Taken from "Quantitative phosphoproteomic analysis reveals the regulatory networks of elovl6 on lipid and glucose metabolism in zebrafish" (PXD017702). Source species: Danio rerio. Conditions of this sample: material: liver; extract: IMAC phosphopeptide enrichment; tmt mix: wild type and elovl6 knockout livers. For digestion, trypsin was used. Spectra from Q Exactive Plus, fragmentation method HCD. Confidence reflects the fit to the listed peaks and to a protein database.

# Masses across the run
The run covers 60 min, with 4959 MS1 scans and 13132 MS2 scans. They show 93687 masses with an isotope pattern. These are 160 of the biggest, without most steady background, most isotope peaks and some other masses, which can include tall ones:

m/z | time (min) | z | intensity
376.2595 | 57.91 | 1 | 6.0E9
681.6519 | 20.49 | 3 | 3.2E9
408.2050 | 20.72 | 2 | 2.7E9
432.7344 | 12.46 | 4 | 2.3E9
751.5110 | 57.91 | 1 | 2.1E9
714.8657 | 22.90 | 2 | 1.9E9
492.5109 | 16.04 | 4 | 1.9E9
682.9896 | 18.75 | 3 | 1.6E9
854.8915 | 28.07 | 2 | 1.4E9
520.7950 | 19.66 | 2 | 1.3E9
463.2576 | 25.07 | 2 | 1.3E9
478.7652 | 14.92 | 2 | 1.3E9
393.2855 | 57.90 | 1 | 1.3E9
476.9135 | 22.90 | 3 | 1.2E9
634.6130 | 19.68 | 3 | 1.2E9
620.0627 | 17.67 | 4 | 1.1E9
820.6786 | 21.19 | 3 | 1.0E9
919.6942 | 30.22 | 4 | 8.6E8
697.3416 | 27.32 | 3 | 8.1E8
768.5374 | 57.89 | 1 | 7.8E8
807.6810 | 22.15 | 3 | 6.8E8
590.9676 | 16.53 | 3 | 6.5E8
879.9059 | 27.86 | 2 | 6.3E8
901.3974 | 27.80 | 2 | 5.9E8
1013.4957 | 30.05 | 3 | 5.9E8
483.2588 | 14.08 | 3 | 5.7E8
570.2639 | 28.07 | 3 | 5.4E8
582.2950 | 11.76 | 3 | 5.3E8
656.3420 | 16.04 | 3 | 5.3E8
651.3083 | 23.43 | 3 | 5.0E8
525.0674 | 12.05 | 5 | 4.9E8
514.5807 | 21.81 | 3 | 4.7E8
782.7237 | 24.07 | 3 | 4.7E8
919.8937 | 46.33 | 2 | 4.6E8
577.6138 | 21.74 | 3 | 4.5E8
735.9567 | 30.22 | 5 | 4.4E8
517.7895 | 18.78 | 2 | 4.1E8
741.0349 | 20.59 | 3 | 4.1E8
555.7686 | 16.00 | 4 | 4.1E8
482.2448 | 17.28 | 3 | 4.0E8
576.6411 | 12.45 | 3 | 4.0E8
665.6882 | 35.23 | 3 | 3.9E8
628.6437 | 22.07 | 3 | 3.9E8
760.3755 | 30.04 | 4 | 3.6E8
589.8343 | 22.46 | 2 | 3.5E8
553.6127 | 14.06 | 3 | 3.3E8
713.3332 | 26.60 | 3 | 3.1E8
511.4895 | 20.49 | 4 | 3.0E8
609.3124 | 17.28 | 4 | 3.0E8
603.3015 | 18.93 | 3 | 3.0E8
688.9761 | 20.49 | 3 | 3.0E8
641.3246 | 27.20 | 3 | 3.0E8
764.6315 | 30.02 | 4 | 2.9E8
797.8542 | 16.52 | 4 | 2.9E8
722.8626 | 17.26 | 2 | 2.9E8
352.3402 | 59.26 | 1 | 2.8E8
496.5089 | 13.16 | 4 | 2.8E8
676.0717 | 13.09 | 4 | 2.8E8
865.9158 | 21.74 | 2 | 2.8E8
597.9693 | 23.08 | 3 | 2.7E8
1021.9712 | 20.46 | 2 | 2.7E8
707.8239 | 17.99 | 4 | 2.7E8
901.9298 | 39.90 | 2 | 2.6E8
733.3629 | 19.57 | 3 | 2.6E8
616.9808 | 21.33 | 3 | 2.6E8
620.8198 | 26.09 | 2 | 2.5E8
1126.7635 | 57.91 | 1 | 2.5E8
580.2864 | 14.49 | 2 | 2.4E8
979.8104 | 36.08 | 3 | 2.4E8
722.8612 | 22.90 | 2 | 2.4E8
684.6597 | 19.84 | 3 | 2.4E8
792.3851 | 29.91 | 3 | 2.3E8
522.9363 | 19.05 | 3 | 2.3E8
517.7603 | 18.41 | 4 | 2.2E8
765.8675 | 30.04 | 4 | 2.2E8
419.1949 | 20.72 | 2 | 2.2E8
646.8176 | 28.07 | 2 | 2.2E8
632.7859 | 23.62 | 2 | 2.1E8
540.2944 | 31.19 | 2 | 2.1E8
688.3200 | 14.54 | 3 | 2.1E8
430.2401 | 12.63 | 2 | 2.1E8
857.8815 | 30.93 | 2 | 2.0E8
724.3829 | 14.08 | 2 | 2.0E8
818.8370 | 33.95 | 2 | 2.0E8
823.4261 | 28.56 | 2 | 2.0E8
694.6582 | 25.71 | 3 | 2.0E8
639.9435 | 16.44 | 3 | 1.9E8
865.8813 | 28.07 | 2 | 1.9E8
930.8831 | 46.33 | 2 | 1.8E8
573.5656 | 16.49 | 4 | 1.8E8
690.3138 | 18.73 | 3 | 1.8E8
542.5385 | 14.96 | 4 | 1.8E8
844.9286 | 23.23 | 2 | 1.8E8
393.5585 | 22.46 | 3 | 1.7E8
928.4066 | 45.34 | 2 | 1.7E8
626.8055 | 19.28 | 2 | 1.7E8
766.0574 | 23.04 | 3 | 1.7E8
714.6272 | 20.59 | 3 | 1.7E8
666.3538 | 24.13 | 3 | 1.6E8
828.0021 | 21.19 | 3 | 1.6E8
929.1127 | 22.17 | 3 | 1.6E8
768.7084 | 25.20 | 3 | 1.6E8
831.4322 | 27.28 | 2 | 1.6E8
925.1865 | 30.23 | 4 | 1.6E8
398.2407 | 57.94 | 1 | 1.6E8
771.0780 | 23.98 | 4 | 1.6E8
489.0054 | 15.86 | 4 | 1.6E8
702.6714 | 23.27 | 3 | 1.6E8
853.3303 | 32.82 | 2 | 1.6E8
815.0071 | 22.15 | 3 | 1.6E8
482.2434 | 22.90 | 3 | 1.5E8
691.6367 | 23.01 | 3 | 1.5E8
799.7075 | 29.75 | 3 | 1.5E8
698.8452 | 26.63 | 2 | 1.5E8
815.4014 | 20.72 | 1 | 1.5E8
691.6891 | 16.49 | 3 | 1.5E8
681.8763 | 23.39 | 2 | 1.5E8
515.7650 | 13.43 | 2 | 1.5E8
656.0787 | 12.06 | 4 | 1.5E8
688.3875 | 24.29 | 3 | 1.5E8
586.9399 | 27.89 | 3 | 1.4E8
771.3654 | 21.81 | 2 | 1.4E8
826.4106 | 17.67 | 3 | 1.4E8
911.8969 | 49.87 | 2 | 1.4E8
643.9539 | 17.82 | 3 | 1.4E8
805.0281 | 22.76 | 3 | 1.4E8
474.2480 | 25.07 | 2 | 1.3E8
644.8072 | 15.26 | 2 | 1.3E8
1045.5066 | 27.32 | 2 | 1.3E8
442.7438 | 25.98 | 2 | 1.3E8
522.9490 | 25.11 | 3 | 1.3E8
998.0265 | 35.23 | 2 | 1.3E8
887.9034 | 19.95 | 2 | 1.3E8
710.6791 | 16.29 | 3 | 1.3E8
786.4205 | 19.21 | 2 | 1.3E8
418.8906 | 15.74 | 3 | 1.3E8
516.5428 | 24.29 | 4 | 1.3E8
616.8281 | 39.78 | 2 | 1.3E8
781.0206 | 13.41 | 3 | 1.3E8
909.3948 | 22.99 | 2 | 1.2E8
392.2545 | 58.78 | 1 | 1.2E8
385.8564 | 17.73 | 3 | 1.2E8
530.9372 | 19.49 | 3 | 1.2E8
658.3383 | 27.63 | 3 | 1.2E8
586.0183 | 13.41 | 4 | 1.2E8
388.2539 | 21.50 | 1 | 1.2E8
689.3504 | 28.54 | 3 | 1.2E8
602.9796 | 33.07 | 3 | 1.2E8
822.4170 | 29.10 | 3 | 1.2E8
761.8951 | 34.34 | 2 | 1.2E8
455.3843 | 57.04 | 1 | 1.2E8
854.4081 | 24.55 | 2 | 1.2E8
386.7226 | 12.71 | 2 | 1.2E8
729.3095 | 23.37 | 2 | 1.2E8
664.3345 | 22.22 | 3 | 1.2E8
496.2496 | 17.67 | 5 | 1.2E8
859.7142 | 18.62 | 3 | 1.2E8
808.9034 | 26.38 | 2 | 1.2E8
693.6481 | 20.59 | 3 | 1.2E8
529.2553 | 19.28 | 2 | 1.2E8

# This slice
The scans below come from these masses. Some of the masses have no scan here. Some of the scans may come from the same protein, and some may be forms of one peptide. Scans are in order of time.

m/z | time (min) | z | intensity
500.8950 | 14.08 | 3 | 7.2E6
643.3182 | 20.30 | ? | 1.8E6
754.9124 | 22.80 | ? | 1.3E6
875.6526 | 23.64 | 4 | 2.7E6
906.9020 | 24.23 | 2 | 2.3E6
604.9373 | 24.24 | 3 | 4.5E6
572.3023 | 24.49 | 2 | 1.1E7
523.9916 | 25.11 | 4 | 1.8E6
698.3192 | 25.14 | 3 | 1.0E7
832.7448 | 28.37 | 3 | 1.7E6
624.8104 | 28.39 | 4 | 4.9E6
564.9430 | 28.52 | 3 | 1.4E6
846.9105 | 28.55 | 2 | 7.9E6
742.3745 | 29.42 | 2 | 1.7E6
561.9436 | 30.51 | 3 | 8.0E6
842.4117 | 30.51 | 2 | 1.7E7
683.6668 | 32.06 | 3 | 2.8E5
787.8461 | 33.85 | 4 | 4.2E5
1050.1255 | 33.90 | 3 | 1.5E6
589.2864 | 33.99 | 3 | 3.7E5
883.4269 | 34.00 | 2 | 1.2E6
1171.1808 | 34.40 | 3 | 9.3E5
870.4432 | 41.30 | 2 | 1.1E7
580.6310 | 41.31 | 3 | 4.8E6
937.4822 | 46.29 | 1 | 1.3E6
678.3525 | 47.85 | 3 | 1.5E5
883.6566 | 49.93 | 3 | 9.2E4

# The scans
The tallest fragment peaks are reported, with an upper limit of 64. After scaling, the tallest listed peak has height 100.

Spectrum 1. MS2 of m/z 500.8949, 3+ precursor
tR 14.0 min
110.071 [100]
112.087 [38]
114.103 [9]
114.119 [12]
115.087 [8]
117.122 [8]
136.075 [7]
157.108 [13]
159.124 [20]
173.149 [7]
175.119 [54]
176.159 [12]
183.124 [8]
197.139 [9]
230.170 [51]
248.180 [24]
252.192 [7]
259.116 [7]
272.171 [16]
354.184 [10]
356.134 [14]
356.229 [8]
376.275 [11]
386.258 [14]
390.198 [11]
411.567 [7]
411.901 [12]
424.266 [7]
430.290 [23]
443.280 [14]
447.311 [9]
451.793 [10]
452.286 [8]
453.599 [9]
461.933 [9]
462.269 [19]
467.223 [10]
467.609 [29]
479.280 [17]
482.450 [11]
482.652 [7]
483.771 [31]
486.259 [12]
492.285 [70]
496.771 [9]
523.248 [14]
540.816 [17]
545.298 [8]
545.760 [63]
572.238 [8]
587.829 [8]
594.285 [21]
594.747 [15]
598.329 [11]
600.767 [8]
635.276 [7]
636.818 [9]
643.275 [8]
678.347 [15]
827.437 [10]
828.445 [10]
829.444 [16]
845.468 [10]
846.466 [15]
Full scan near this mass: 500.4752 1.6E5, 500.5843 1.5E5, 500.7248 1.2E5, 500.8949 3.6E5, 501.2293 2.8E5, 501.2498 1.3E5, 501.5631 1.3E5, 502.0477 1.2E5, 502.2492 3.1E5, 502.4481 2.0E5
Ion assignments: none made
Proposed sequence: unidentified

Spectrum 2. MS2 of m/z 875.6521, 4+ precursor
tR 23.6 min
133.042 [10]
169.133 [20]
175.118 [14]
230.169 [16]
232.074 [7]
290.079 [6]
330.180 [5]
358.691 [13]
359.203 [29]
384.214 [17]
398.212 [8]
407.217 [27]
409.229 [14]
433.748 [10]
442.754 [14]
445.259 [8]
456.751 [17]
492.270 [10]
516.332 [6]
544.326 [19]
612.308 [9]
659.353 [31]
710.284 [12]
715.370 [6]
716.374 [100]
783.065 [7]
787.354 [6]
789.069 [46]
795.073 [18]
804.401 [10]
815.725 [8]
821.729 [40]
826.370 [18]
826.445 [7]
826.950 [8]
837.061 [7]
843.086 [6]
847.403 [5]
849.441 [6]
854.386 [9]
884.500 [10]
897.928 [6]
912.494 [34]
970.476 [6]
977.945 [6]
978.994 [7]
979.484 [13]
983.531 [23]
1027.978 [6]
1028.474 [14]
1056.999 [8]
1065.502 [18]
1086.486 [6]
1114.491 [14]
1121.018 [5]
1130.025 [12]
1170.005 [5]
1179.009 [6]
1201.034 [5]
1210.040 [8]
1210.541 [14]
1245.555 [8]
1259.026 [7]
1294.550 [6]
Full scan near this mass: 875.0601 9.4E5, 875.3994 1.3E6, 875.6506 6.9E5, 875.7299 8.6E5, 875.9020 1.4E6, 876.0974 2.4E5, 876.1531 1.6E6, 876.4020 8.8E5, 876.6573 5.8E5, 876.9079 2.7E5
Ion assignments: y1 (175.118), y3 (359.203), y6 (710.284), y13++ (847.403), y14++ (897.928), y15++ (977.945), y16++ (1028.474), y18++ (1114.491), y19++ (1179.009), y20++ (1259.026), y21++ (1294.550), b3 (445.259), b4 (544.326), b5 (659.353), b6 (716.374), b8 (912.494), b9 (983.531), y6-H3PO4 (612.308), y16-H3PO4++ (979.484), y18-H3PO4++ (1065.502), y19-H3PO4++ (1130.025), y19-H2O++ (1170.005), y20-H3PO4++ (1210.040), y21-H3PO4++ (1245.555), a4 (516.332), a8 (884.500), internal AC[Carbamidomethyl] (232.074), internal C[Carbamidomethyl]E (290.079), Imm-C(cam) (133.042), tag ion (230.169), y20-H3PO4++ iso1 (1210.541)
Proposed sequence: [TMT6plex]-GTGVN[Deamidated]GPVAC[Carbamidomethyl]EGDTC[Carbamidomethyl]TTAETSHK[TMT6plex]PS[Phospho]SPSR
Reliability: 0.90

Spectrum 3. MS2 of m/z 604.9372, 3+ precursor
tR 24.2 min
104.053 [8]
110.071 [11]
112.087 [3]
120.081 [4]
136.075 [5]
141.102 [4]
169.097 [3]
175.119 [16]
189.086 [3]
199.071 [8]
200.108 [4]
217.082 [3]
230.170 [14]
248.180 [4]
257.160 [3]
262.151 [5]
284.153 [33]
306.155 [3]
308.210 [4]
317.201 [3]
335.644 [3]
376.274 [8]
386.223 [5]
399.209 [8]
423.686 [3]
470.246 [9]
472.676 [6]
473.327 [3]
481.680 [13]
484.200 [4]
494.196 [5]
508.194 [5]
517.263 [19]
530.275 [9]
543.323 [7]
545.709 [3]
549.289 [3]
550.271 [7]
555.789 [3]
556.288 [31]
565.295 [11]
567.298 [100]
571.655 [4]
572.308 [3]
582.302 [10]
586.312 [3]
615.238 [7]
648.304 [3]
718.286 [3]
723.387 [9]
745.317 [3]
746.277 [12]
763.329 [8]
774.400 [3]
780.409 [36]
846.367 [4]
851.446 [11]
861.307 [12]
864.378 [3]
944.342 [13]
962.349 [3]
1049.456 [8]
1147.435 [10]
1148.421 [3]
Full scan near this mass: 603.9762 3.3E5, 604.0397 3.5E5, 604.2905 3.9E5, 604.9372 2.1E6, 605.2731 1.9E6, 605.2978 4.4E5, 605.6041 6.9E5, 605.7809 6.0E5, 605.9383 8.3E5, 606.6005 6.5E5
Ion assignments: y1 (175.119), y2 (262.151), y3 (399.209), y3++ (200.108), y4 (470.246), y5 (567.298), y5++ (284.153), y7 (723.387), y8 (780.409), y9 (851.446), b1 (317.201), b2 (484.200), b3 (615.238), b4 (746.277), b5 (861.307), b6 (962.349), b9 (1147.435), y5-H2O (549.289), y5-NH3 (550.271), b2-H3PO4 (386.223), b3-H3PO4 (517.263), b4-H3PO4 (648.304), b5-H3PO4 (763.329), b6-H3PO4 (864.378), b6-H2O (944.342), b9-H3PO4 (1049.456), a4 (718.286), internal PA-CO (141.102), internal PA (169.097), internal DT-CO (189.086), internal DT-H2O (199.071), internal DT (217.082), internal PAH (306.155), Imm-M (104.053), Imm-H (110.071), Imm-R-NH3 (112.087), tag ion (230.170)
Proposed sequence: [TMT6plex]-SS[Phospho]MMDTAGGVPAHSR
Reliability: 0.90
Competing matches: [TMT6plex]-S[Phospho]SMMDTAGGVPAHSR (prob. 0.10)
Same sequence; the site is what is uncertain.

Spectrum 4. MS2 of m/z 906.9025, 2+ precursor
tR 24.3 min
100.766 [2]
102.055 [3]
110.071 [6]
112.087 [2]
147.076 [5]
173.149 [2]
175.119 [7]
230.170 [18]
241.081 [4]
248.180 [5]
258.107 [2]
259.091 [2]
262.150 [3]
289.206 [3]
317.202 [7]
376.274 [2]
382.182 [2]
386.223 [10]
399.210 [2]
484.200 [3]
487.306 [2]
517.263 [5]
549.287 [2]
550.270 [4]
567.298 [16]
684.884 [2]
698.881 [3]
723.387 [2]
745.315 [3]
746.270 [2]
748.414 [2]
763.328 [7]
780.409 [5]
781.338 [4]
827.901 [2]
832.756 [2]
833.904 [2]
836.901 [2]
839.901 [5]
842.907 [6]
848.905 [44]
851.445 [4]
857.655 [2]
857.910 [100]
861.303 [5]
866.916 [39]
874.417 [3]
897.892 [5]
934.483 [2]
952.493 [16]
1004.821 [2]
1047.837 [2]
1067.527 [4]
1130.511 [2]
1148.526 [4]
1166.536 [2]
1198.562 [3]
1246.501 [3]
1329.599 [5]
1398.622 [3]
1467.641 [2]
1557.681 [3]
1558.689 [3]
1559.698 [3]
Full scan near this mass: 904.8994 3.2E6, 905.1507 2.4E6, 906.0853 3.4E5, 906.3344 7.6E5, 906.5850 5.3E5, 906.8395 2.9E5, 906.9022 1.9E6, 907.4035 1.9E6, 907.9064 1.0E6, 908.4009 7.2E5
Same neutral mass as scan 3, at another charge and at about the same time. Recurring here: scan 3's b5, y1, y2, y3, y5, y7, y8 and y9.
Ion assignments: y1 (175.119), y2 (262.150), y3 (399.210), y5 (567.298), y7 (723.387), y8 (780.409), y9 (851.445), y10 (952.493), y11 (1067.527), y12 (1198.562), y13 (1329.599), b1 (317.202), b2 (484.200), b5 (861.303), b10 (1246.501), y3-NH3 (382.182), y5-H2O (549.287), y5-NH3 (550.270), y10-H2O (934.483), y14-H3PO4 (1398.622), b2-H3PO4 (386.223), b3-H3PO4 (517.263), b5-H3PO4 (763.328), b10-H3PO4 (1148.526), a1 (289.206), precursor-H3PO4++ (857.910), precursor-H2O++ (897.892), Imm-H (110.071), Imm-R-NH3 (112.087), tag ion (230.170)
Proposed sequence: [TMT6plex]-SS[Phospho]MMDTAGGVPAHSR
Reliability: 0.98

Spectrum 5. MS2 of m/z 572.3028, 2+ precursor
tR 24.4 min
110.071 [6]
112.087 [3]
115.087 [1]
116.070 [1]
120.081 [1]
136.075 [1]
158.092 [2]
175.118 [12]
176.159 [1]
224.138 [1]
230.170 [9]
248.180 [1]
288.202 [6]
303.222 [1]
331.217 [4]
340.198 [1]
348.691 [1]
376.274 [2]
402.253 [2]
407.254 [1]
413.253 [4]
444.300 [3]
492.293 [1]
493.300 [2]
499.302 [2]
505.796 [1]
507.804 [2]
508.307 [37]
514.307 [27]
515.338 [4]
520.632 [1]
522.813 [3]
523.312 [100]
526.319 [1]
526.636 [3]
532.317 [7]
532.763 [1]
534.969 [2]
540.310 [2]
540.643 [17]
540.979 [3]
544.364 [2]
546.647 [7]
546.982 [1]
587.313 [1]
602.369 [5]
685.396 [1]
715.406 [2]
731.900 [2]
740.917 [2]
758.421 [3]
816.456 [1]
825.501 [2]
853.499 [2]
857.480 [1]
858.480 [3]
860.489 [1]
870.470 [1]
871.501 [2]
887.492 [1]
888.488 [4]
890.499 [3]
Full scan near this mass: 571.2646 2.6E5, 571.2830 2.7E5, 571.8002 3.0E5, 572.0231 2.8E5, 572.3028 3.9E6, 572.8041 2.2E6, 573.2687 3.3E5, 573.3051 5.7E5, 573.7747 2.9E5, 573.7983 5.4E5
Ion assignments: y1 (175.118), y2 (288.202), b1 (331.217), b2 (402.253), b3 (515.338), b4 (602.369), y1-NH3 (158.092), y7-H3PO4 (715.406), b6-H3PO4 (758.421), b7-H3PO4 (871.501), a1 (303.222), precursor-H3PO4++ (523.312), Imm-R-NH3 (112.087), tag ion (230.170)
Proposed sequence: [TMT6plex]-TALSSS[Phospho]LR
Reliability: 0.50
Competing matches: [TMT6plex]-TALSS[Phospho]SLR (prob. 0.30)
Same sequence; the site is what is uncertain.

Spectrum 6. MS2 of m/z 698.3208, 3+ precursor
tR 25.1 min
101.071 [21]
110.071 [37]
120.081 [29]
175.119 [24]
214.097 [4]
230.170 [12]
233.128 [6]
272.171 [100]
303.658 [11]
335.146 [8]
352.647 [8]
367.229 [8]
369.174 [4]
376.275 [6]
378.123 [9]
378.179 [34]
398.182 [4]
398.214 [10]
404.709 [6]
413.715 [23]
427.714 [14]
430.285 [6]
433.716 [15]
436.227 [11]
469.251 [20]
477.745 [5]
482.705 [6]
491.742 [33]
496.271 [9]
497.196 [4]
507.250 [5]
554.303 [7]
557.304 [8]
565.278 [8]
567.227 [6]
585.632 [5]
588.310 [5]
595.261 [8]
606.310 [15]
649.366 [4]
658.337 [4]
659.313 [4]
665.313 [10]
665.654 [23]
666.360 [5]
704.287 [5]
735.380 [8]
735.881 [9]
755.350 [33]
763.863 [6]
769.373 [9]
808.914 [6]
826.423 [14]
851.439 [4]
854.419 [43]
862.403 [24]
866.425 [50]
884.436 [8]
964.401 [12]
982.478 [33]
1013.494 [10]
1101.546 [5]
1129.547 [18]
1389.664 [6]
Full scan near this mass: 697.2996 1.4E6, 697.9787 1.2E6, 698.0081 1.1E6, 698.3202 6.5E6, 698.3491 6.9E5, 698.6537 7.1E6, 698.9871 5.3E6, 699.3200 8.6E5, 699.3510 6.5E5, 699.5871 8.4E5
Ion assignments: y1 (175.119), y2 (272.171), y5 (567.227), y6 (704.287), y6++ (352.647), y8 (964.401), y8++ (482.705), b1 (367.229), b2 (496.271), b5 (755.350), b5++ (378.179), b6 (854.419), b6++ (427.714), b7 (982.478), b7++ (491.742), b8 (1129.547), b8++ (565.278), b10 (1389.664), b11++ (763.863), y4-H3PO4 (398.214), y5-H3PO4 (469.251), y6-H3PO4 (606.310), y6-H3PO4++ (303.658), y7-H3PO4 (769.373), y8-H3PO4 (866.425), y8-H3PO4++ (433.716), y9-H3PO4 (1013.494), y9-H3PO4++ (507.250), b5-H2O++ (369.174), b14-H3PO4++ (862.403), a6 (826.423), a8 (1101.546), precursor-H3PO4+++ (665.654), internal PYH (398.182), Imm-Q (101.071), Imm-H (110.071), Imm-F (120.081), tag ion (230.170)
Proposed sequence: [TMT6plex]-HESDGVQFPYHAGS[Phospho]PR
Reliability: 0.99

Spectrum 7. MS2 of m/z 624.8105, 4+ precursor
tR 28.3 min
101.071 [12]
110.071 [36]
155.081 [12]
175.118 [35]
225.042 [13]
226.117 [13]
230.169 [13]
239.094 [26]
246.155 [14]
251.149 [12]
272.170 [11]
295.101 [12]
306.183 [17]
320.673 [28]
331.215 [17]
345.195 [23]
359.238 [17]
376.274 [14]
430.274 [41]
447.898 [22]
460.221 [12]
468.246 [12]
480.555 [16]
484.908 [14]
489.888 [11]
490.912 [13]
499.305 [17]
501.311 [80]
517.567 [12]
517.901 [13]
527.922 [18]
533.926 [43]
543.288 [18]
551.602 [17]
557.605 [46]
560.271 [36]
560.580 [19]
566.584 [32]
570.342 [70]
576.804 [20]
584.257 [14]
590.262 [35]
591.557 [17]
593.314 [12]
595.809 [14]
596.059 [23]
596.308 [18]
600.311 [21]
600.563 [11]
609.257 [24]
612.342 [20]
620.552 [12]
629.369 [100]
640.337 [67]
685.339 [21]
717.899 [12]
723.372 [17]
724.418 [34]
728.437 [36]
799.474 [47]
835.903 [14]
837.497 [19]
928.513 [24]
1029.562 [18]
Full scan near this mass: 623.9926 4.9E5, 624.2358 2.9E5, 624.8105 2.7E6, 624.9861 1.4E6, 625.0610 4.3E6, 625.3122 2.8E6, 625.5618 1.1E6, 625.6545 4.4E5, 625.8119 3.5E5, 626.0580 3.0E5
Ion assignments: y1 (175.118), y2 (246.155), y3 (359.238), y4 (430.274), y5 (501.311), y6 (629.369), y7 (728.437), y8 (799.474), y9 (928.513), y10 (1029.562), b1 (345.195), b2 (460.221), b5++ (468.246), b7++ (609.257), b9+++ (489.888), b11+++ (566.584), b12+++ (590.262), y6-NH3 (612.342), b7-H3PO4++ (560.271), b9-H3PO4++ (685.339), b12-H3PO4++ (835.903), precursor-H3PO4++++ (600.311), precursor-NH3++++ (620.552), internal IH (251.149), Imm-Q (101.071), Imm-H (110.071), tag ion (230.169), precursor-H3PO4++++ iso1 (600.563)
Proposed sequence: [TMT6plex]-DDRYRS[Phospho]DIHTEAVQAALAR
Reliability: 0.99

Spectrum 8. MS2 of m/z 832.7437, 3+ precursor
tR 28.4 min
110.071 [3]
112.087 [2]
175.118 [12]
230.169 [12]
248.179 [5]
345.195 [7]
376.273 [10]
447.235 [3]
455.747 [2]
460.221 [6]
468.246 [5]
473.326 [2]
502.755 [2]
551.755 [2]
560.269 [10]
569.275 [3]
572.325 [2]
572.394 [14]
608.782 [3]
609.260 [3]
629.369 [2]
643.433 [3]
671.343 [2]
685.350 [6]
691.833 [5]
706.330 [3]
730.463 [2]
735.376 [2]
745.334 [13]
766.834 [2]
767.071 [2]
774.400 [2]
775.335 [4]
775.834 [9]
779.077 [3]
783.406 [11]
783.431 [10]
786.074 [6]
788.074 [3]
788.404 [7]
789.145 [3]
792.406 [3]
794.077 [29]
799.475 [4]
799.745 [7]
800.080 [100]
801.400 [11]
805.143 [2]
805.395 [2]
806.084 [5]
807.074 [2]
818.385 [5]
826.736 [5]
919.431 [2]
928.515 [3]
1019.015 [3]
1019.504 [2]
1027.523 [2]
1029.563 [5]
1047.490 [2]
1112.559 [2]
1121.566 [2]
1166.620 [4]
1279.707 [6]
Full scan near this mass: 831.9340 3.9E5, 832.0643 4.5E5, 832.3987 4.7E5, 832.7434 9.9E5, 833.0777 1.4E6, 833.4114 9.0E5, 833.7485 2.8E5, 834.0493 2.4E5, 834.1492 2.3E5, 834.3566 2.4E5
The same neutral mass as scan 7, at another charge and at about the same time. The peaks in common include that scan's b2, b5++, b7++, y1, y6, y8, y9 and y10.
Ion assignments: y1 (175.118), y6 (629.369), y8 (799.475), y9 (928.515), y10 (1029.563), y11 (1166.620), y12 (1279.707), b1 (345.195), b2 (460.221), b5++ (468.246), b7++ (609.260), y18-H3PO4++ (1027.523), b6-H3PO4++ (502.755), b7-H3PO4++ (560.269), b18-H3PO4++ (1112.559), precursor-H3PO4+++ (800.080), precursor-H2O+++ (826.736), Imm-H (110.071), Imm-R-NH3 (112.087), tag ion (230.169)
Proposed sequence: [TMT6plex]-DDRYRS[Phospho]DIHTEAVQAALAR
Reliability: 0.99

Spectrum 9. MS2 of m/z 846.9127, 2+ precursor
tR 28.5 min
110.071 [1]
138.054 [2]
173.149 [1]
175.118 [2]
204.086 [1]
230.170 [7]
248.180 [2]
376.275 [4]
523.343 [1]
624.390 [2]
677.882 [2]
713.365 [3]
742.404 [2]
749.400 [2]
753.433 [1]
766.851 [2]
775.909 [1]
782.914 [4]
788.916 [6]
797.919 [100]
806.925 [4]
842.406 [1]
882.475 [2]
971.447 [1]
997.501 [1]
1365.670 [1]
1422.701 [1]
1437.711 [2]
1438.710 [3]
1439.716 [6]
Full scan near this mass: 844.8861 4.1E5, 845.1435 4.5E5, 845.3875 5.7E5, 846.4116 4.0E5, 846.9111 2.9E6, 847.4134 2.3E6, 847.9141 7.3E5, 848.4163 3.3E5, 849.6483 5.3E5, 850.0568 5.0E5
Ion assignments: y1 (376.275), y2 (523.343), y3 (624.390), y4 (753.433), y5 (882.475), y6 (997.501), y7++ (677.882), y8++ (742.404), b4-H3PO4 (713.365), b5-H3PO4 (842.406), b6-H3PO4 (971.447), precursor-H3PO4++ (797.919), tag ion (230.170)
Proposed sequence: [Acetyl]-S[Phospho]EK[TMT6plex]DEETFK[TMT6plex]
Reliability: 0.99

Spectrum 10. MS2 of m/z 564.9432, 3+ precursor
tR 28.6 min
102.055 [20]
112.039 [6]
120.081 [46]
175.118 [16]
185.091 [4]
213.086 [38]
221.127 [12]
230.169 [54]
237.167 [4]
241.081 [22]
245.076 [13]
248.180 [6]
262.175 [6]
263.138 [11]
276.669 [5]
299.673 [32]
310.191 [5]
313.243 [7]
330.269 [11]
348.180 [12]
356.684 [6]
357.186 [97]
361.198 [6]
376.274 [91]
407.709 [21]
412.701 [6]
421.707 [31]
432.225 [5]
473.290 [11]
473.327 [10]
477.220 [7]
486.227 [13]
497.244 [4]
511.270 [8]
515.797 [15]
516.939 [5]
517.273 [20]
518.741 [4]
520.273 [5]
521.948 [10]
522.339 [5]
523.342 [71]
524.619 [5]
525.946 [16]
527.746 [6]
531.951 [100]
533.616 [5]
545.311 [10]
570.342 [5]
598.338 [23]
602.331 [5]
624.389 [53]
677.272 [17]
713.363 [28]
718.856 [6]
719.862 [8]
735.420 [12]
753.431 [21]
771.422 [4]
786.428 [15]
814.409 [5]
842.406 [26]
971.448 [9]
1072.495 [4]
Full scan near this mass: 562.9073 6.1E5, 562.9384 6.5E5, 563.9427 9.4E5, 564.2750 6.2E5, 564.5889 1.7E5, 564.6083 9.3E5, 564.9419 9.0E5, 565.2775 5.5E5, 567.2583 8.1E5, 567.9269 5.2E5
Ion assignments: y1 (376.274), y2 (523.342), y2++ (262.175), y3 (624.389), y4 (753.431), y4-H2O (735.420), b2-H3PO4 (241.081), b3-H3PO4 (598.338), b3-H3PO4++ (299.673), b4-H3PO4 (713.363), b4-H3PO4++ (357.186), b5-H3PO4 (842.406), b5-H3PO4++ (421.707), b6-H3PO4 (971.448), b6-H3PO4++ (486.227), b7-H3PO4 (1072.495), internal DE (245.076), internal K[TMT6plex]D (473.290), internal EK[TMT6plex]D (602.331), Imm-E (102.055), Imm-F (120.081), tag ion (230.169)
Proposed sequence: [Acetyl]-S[Phospho]EK[TMT6plex]DEETFK[TMT6plex]
Reliability: 0.35

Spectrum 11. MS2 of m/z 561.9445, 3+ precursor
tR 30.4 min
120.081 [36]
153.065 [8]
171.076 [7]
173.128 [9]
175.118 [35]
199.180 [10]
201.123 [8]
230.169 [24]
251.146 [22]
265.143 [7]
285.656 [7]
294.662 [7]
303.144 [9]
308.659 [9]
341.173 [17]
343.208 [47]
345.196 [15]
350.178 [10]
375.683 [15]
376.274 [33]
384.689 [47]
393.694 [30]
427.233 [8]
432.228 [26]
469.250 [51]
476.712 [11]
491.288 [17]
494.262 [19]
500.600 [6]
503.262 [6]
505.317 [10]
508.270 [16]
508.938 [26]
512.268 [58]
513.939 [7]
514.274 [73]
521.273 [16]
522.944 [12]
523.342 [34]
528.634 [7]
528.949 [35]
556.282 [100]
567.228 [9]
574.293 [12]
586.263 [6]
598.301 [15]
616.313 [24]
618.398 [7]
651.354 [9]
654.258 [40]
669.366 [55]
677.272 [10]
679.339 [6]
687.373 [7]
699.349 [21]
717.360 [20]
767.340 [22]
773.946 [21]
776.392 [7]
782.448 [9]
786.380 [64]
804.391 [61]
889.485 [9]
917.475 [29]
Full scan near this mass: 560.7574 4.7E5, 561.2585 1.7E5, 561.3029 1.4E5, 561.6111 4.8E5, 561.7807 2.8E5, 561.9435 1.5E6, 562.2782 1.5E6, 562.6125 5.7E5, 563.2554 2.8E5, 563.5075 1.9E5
Ion assignments: y1 (175.118), y3 (343.208), y5 (567.228), y6 (654.258), y7 (767.340), b1 (345.196), b2 (432.228), b4 (616.313), b5 (717.360), b6 (804.391), b7 (917.475), y5-H3PO4 (469.250), y6-H3PO4 (556.282), y7-H3PO4 (669.366), y8-H3PO4 (782.448), b4-H2O (598.301), b5-H2O (699.349), b6-H2O (786.380), a6 (776.392), a7 (889.485), internal SL-CO (173.128), internal SL (201.123), tag ion (230.169)
Proposed sequence: [TMT6plex]-DSPSTSLLSGS[Phospho]PAR
Reliability: 0.99

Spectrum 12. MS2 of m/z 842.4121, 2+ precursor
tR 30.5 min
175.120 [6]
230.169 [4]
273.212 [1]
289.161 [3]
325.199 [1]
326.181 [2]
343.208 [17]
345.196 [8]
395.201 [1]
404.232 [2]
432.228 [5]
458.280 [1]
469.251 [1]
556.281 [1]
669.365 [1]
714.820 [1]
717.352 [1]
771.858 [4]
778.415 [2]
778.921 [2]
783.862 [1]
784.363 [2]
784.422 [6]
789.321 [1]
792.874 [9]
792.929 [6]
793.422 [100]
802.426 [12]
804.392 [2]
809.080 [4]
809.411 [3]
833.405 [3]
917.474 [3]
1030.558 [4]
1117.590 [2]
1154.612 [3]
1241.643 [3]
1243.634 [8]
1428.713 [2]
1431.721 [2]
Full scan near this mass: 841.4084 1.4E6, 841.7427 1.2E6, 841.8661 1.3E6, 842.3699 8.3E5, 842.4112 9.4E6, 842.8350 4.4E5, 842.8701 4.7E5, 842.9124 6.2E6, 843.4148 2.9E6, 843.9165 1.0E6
The same neutral mass as scan 11, at another charge and at about the same time. Recurring here: scan 11's b1, b2, b5, b6, b7, y1 and y3.
Ion assignments: y1 (175.120), y3 (343.208), b1 (345.196), b2 (432.228), b5 (717.352), b6 (804.392), b7 (917.474), b8 (1030.558), b9 (1117.590), y3-H2O (325.199), y3-NH3 (326.181), y5-H3PO4 (469.251), y6-H3PO4 (556.281), y7-H3PO4 (669.365), y12-H3PO4 (1154.612), y13-H3PO4 (1241.643), b11-H3PO4 (1243.634), a2 (404.232), precursor-H3PO4++ (793.422), precursor-H2O++ (833.405), tag ion (230.169)
Proposed sequence: [TMT6plex]-DSPSTSLLSGS[Phospho]PAR
Reliability: 0.99

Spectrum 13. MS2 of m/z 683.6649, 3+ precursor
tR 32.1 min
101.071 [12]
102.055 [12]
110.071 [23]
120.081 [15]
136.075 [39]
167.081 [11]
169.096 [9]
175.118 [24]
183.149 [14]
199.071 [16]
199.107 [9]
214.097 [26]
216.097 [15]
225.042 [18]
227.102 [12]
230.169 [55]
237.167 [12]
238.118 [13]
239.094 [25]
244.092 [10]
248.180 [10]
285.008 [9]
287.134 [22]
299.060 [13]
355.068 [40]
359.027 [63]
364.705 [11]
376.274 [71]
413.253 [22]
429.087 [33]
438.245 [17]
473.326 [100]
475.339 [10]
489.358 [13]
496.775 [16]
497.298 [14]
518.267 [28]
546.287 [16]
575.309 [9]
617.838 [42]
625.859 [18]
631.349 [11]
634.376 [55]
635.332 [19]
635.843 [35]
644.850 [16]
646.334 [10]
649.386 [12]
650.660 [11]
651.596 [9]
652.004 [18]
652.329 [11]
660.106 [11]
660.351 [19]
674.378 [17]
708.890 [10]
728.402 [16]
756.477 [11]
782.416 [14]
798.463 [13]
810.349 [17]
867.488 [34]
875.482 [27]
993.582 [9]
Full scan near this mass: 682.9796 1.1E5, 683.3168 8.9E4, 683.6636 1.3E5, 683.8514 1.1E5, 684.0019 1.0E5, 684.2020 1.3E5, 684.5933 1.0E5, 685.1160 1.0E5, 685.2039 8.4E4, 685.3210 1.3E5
Ion assignments: b5 (798.463), b7++ (496.775), b9++ (617.838), b10++ (674.378), b12++ (782.416), y2-H3PO4 (216.097), y3-H3PO4 (287.134), b11-H2O++ (708.890), Imm-Q (101.071), Imm-E (102.055), Imm-H (110.071), tag ion (230.169)
Proposed sequence: [TMT6plex]-AQLQQHGLEISETAS[Phospho]Q
Reliability: 0.90

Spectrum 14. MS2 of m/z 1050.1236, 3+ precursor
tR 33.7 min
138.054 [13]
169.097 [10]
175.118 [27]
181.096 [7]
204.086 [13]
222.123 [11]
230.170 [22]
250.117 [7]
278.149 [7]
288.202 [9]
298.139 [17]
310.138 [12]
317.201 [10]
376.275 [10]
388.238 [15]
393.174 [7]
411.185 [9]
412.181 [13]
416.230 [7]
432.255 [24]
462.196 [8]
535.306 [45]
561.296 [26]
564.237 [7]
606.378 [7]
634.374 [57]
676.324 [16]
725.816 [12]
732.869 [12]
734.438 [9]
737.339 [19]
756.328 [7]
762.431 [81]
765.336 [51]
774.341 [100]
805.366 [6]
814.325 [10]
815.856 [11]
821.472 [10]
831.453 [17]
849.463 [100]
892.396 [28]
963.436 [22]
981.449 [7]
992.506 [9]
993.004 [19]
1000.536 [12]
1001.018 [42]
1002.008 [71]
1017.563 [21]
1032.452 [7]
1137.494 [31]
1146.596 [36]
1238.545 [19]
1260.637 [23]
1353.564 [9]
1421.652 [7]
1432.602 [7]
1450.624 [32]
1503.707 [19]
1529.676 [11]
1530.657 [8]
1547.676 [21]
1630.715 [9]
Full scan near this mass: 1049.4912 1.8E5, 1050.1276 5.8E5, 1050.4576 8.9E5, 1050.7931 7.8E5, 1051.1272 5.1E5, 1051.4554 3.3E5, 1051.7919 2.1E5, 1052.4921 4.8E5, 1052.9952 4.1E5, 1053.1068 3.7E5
Ion assignments: y1 (175.118), y2 (288.202), y4 (432.255), y5 (561.296), y6 (676.324), y7 (805.366), y8 (892.396), y9 (963.436), y11 (1137.494), y12 (1238.545), y13 (1353.564), y14 (1450.624), y14++ (725.816), y15 (1547.676), y15++ (774.341), b1 (317.201), b2 (388.238), b3 (535.306), b4 (634.374), b5 (762.431), b6 (849.463), b9 (1146.596), b10 (1260.637), y10-H2O (1032.452), y14-H2O (1432.602), y15-H2O (1529.676), y15-NH3 (1530.657), y15-H2O++ (765.336), y16-H3PO4 (1630.715), y16-H3PO4++ (815.856), b6-H2O (831.453), b12-H3PO4 (1503.707), a4 (606.378), a5 (734.438), a6 (821.472), internal PA (169.097), internal PAE (298.139), internal PPD (310.138), internal PPDT (411.185), internal PAEN (412.181), tag ion (230.170)
Proposed sequence: [TMT6plex]-SAFVQSPAENC[Carbamidomethyl]T[Phospho]PPDTSSASEDEGSLR
Reliability: 0.99

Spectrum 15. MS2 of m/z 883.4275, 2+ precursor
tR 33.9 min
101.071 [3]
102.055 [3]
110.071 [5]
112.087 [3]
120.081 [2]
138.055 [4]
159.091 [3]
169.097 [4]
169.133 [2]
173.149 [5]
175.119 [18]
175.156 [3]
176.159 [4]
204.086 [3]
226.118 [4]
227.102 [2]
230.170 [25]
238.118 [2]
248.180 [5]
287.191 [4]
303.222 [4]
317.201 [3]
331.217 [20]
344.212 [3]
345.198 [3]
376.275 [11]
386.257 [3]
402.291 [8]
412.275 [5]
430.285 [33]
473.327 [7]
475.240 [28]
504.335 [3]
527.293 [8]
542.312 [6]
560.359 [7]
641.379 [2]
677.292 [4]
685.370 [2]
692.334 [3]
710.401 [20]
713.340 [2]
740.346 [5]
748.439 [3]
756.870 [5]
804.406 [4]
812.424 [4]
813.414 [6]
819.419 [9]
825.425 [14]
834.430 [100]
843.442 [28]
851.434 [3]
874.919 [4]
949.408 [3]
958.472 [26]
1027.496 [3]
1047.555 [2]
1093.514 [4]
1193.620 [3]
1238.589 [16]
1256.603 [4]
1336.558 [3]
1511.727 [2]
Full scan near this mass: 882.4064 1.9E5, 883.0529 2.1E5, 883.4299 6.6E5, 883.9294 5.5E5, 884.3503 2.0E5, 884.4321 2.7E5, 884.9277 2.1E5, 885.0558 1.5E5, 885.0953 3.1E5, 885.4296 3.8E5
Ion assignments: y1 (175.119), y4 (475.240), y6 (677.292), y9 (958.472), y12 (1336.558), b1 (331.217), b2 (430.285), b4 (641.379), y10-H3PO4 (1027.496), y12-H3PO4 (1238.589), b2-H2O (412.275), b5-H3PO4 (710.401), a1 (303.222), a2 (402.291), precursor-H3PO4++ (834.430), precursor-NH3++ (874.919), internal PA (169.097), Imm-R-NH3 (112.087), Imm-W (159.091), tag ion (230.170)
Proposed sequence: [TMT6plex]-TVPNS[Phospho]PAISDGGWR
Reliability: 0.99

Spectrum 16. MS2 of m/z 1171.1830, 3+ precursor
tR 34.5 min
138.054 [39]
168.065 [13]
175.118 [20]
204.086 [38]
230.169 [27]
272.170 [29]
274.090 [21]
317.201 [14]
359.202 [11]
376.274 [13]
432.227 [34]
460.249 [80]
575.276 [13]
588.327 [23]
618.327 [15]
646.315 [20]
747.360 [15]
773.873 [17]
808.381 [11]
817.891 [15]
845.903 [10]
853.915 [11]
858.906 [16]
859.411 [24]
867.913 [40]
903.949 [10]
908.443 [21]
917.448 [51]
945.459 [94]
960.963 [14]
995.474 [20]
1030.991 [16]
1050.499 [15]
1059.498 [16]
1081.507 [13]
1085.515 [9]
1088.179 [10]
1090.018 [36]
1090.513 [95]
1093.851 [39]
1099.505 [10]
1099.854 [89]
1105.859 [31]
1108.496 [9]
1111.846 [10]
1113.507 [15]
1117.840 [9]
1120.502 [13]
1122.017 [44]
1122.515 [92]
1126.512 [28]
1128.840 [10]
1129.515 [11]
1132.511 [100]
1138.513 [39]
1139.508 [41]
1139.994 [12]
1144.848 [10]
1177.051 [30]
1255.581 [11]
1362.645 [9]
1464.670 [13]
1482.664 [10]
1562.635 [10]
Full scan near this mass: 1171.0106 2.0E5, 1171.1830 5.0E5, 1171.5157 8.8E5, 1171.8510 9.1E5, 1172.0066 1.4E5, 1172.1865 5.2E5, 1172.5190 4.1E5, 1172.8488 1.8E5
Ion assignments: y1 (175.118), y2 (272.170), y3 (359.202), y4 (460.249), y5 (575.276), y6 (646.315), y7 (747.360), y9 (945.459), b1 (317.201), b2 (432.227), b3 (588.327), b10 (1362.645), b12++ (773.873), b14++ (867.913), b15++ (917.448), b16++ (960.963), b19++ (1108.496), y13-H3PO4 (1255.581), b13-H2O++ (808.381), b14-H2O++ (858.906), b15-H2O++ (908.443), b17-H3PO4++ (995.474), b18-H3PO4++ (1030.991), b19-H3PO4++ (1059.498), precursor-H3PO4+++ (1138.513), tag ion (230.169), b14-H2O++ iso1 (859.411)
Proposed sequence: [TMT6plex]-SDRPPWYSSGPSSTVSS[Phospho]AGPSS[Phospho]PTTADTSPR
Reliability: 0.80
Competing matches: [TMT6plex]-SDRPPWYSSGPSSTVSS[Phospho]AGPS[Phospho]SPTTADTSPR (prob. 0.10)
Same sequence; the site is what is uncertain.

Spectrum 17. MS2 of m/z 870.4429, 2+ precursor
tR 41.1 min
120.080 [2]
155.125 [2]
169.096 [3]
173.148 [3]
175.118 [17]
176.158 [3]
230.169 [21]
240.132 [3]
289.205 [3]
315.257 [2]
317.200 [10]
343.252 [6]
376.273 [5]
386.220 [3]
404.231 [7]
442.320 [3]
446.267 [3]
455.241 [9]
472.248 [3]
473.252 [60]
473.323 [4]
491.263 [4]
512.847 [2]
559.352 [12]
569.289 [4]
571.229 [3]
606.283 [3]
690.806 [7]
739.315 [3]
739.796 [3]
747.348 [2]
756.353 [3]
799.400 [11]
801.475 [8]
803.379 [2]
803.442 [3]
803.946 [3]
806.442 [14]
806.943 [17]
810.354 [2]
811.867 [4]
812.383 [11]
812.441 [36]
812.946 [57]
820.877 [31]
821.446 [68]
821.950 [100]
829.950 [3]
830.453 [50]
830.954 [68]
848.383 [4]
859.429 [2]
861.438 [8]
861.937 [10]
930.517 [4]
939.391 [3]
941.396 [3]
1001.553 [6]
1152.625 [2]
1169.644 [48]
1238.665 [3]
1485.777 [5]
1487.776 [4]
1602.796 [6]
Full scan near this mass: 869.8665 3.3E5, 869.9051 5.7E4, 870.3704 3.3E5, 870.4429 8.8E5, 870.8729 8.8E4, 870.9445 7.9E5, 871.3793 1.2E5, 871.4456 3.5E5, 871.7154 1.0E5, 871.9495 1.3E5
Ion assignments: y1 (175.118), y4 (446.267), y5 (559.352), y7 (801.475), y8 (930.517), y9 (1001.553), y11 (1169.644), b1 (317.200), b2 (404.231), b3 (571.229), b5 (739.315), b6 (810.354), b7 (939.391), y11-NH3 (1152.625), y12-H3PO4 (1238.665), b2-H2O (386.220), b3-H3PO4 (473.252), a1 (289.205), precursor-H3PO4++ (821.446), precursor-H2O++ (861.438), internal PAA (240.132), tag ion (230.169), precursor-H3PO4++ iso1 (821.950), precursor-H2O++ iso1 (861.937)
Proposed sequence: [TMT6plex]-SSS[Phospho]PAAELELGTLR
Reliability: 0.99

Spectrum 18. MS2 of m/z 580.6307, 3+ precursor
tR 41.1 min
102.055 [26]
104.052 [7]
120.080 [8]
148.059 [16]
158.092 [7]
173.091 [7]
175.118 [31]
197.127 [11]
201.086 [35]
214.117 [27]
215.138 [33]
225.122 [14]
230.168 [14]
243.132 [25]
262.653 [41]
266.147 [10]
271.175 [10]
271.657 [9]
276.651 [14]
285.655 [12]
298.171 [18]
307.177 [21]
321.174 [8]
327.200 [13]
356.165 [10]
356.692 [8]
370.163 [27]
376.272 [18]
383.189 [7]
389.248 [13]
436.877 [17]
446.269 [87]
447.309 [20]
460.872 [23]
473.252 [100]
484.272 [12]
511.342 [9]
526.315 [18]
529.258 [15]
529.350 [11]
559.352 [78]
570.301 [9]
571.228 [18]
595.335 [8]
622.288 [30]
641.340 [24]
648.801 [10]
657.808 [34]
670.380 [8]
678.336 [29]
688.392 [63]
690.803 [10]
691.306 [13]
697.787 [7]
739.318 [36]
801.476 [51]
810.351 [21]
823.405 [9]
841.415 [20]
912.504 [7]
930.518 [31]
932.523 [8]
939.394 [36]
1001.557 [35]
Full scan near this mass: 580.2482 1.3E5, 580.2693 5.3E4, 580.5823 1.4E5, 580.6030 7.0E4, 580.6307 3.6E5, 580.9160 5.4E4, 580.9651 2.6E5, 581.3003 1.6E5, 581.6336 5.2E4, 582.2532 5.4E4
The same neutral mass as scan 17, in a different charge state and at about the same time. The peaks in common include that scan's b6, b7, y1, y4, y5, y7, y8 and y9.
Ion assignments: y1 (175.118), y3 (389.248), y4 (446.269), y5 (559.352), y6 (688.392), y7 (801.476), y8 (930.518), y9 (1001.557), b3 (571.228), b5 (739.318), b6 (810.351), b7 (939.394), y1-NH3 (158.092), y2-NH3 (271.175), y6-H2O (670.380), y8-H2O (912.504), b3-H3PO4 (473.252), b4-H3PO4 (570.301), b5-H3PO4 (641.340), b7-H3PO4 (841.415), internal AE-CO (173.091), internal TL-H2O (197.127), internal AE (201.086), internal TL (215.138), internal EL-H2O (225.122), internal EL (243.132), Imm-E (102.055), tag ion (230.168)
Proposed sequence: [TMT6plex]-SSS[Phospho]PAAELELGTLR
Reliability: 0.55
Competing matches: [TMT6plex]-SS[Phospho]SPAAELELGTLR (prob. 0.35); [TMT6plex]-S[Phospho]SSPAAELELGTLR (prob. 0.10)
Same sequence; the site is what is uncertain.

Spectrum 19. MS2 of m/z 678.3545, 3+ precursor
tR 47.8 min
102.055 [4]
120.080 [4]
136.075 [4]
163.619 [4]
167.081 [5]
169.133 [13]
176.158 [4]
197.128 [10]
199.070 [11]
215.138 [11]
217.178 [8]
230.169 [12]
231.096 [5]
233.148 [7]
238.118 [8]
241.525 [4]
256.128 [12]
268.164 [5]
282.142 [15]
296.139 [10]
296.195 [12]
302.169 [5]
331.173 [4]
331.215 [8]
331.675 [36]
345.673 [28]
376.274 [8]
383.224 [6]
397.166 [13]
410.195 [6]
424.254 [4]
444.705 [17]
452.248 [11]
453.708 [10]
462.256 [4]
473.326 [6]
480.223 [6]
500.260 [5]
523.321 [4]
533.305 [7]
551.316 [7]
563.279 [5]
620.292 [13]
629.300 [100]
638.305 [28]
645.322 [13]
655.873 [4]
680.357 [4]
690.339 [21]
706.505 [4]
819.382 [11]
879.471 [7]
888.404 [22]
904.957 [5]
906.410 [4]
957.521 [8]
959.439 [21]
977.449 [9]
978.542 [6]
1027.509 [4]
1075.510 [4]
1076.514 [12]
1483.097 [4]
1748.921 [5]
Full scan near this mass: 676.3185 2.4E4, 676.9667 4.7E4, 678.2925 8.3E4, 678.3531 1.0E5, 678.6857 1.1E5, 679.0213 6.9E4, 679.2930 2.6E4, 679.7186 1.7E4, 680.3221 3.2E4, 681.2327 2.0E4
Ion assignments: y2 (233.148), y10 (957.521), b1 (397.166), b4 (690.339), b5 (819.382), b6 (906.410), b7 (977.449), b8 (1076.514), y2-H2O (215.138), y3-H2O (302.169), b6-H2O (888.404), b7-H3PO4 (879.471), b7-H2O (959.439), b8-H3PO4 (978.542), a3 (563.279), internal PSA-H2O (238.118), internal PSA (256.128), internal AVP (268.164), internal PVV (296.195), internal PVVS (383.224), internal PSAPV (452.248), internal PSAPVV (551.316), Imm-E (102.055), tag ion (230.169)
Proposed sequence: [TMT6plex]-S[Phospho]PPVESAVPSAPVVSSTL
Reliability: 0.90

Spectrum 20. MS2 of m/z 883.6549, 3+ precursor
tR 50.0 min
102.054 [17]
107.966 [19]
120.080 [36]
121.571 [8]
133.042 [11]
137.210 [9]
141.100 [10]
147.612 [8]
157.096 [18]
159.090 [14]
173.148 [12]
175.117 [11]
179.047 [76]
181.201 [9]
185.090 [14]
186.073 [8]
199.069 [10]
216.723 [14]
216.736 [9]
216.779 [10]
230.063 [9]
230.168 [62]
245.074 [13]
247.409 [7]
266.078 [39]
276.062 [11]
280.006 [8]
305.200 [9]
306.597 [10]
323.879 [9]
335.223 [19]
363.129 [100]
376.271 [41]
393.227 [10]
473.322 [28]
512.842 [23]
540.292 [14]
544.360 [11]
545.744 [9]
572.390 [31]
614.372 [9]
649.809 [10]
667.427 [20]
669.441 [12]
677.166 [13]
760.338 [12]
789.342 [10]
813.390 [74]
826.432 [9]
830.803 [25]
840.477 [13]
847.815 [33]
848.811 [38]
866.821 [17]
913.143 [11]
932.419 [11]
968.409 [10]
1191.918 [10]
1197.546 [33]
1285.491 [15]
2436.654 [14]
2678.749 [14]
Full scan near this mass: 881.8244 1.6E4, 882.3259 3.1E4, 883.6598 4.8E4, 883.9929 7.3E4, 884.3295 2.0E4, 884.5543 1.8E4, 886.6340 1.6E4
Ion assignments: y1 (179.047), y2 (266.078), y3 (363.129), b1 (393.227), b2 (540.292), b5 (813.390), b9 (1197.546), Imm-E (102.054), Imm-F (120.080), Imm-C(cam) (133.042), Imm-W (159.090), tag ion (230.168)
Proposed sequence: [TMT6plex]-YFGTDAPTDWS[Phospho]DDDM[Oxidation]DEPSC[Carbamidomethyl]
Reliability: 0.85

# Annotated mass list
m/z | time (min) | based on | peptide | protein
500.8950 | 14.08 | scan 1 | unknown | -
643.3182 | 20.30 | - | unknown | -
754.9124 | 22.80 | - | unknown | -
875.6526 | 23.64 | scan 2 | [TMT6plex]-GTGVN[Deamidated]GPVAC[Carbamidomethyl]EGDTC[Carbamidomethyl]TTAETSHK[TMT6plex]PS[Phospho]SPSR | phf12b
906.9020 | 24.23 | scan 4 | [TMT6plex]-SS[Phospho]MMDTAGGVPAHSR | dip2ba
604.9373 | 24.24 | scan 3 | [TMT6plex]-SS[Phospho]MMDTAGGVPAHSR (site uncertain) | dip2ba
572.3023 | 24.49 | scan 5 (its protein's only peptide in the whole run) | [TMT6plex]-TALSSS[Phospho]LR (uncertain) | iqsec2a, if the peptide is right (rests on one peptide)
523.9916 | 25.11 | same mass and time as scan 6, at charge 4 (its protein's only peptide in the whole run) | [TMT6plex]-HESDGVQFPYHAGS[Phospho]PR | nfixb (rests on one peptide)
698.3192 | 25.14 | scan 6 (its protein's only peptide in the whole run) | [TMT6plex]-HESDGVQFPYHAGS[Phospho]PR | nfixb (rests on one peptide)
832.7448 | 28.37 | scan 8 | [TMT6plex]-DDRYRS[Phospho]DIHTEAVQAALAR | dip2ba
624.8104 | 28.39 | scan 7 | [TMT6plex]-DDRYRS[Phospho]DIHTEAVQAALAR | dip2ba
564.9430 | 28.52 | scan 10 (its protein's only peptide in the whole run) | [Acetyl]-S[Phospho]EK[TMT6plex]DEETFK[TMT6plex] (only a guess) | tprg1, if the peptide is right (rests on one peptide)
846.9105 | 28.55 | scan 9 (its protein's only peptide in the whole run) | [Acetyl]-S[Phospho]EK[TMT6plex]DEETFK[TMT6plex] | tprg1 (rests on one peptide)
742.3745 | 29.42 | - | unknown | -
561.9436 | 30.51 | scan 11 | [TMT6plex]-DSPSTSLLSGS[Phospho]PAR | phf12b
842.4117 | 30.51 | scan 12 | [TMT6plex]-DSPSTSLLSGS[Phospho]PAR | phf12b
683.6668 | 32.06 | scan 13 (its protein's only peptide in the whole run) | [TMT6plex]-AQLQQHGLEISETAS[Phospho]Q | usf2 (rests on one peptide)
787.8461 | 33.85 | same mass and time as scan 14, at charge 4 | [TMT6plex]-SAFVQSPAENC[Carbamidomethyl]T[Phospho]PPDTSSASEDEGSLR | dip2ba
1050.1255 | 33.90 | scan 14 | [TMT6plex]-SAFVQSPAENC[Carbamidomethyl]T[Phospho]PPDTSSASEDEGSLR | dip2ba
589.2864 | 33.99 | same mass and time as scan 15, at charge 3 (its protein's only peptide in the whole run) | [TMT6plex]-TVPNS[Phospho]PAISDGGWR | tjap1 (rests on one peptide)
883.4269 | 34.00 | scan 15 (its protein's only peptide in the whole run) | [TMT6plex]-TVPNS[Phospho]PAISDGGWR | tjap1 (rests on one peptide)
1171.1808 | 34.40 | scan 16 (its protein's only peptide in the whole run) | [TMT6plex]-SDRPPWYSSGPSSTVSS[Phospho]AGPSS[Phospho]PTTADTSPR (site uncertain) | ppip5k1a (rests on one peptide)
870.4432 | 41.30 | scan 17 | [TMT6plex]-SSS[Phospho]PAAELELGTLR | phf12b
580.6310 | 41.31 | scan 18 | [TMT6plex]-SSS[Phospho]PAAELELGTLR (site uncertain) | phf12b
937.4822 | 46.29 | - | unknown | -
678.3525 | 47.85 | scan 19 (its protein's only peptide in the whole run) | [TMT6plex]-S[Phospho]PPVESAVPSAPVVSSTL | lsm14aa (rests on one peptide)
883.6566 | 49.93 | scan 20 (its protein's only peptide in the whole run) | [TMT6plex]-YFGTDAPTDWS[Phospho]DDDM[Oxidation]DEPSC[Carbamidomethyl] | uckl1b (rests on one peptide)

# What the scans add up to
- Scans 2, 11, 12, 17 and 18: 3 peptides of PHD finger protein 12 (phf12b, A0A2R8RZL6). These scans cover residues 127-140, 533-561 and 590-603 of its 942 residues.
- Scans 3, 4, 7, 8 and 14: 3 peptides of Disco-interacting protein 2 homolog B-A (dip2ba, Q6NVJ5). These scans cover residues 88-106, 122-148 and 259-273 of its 1577 residues.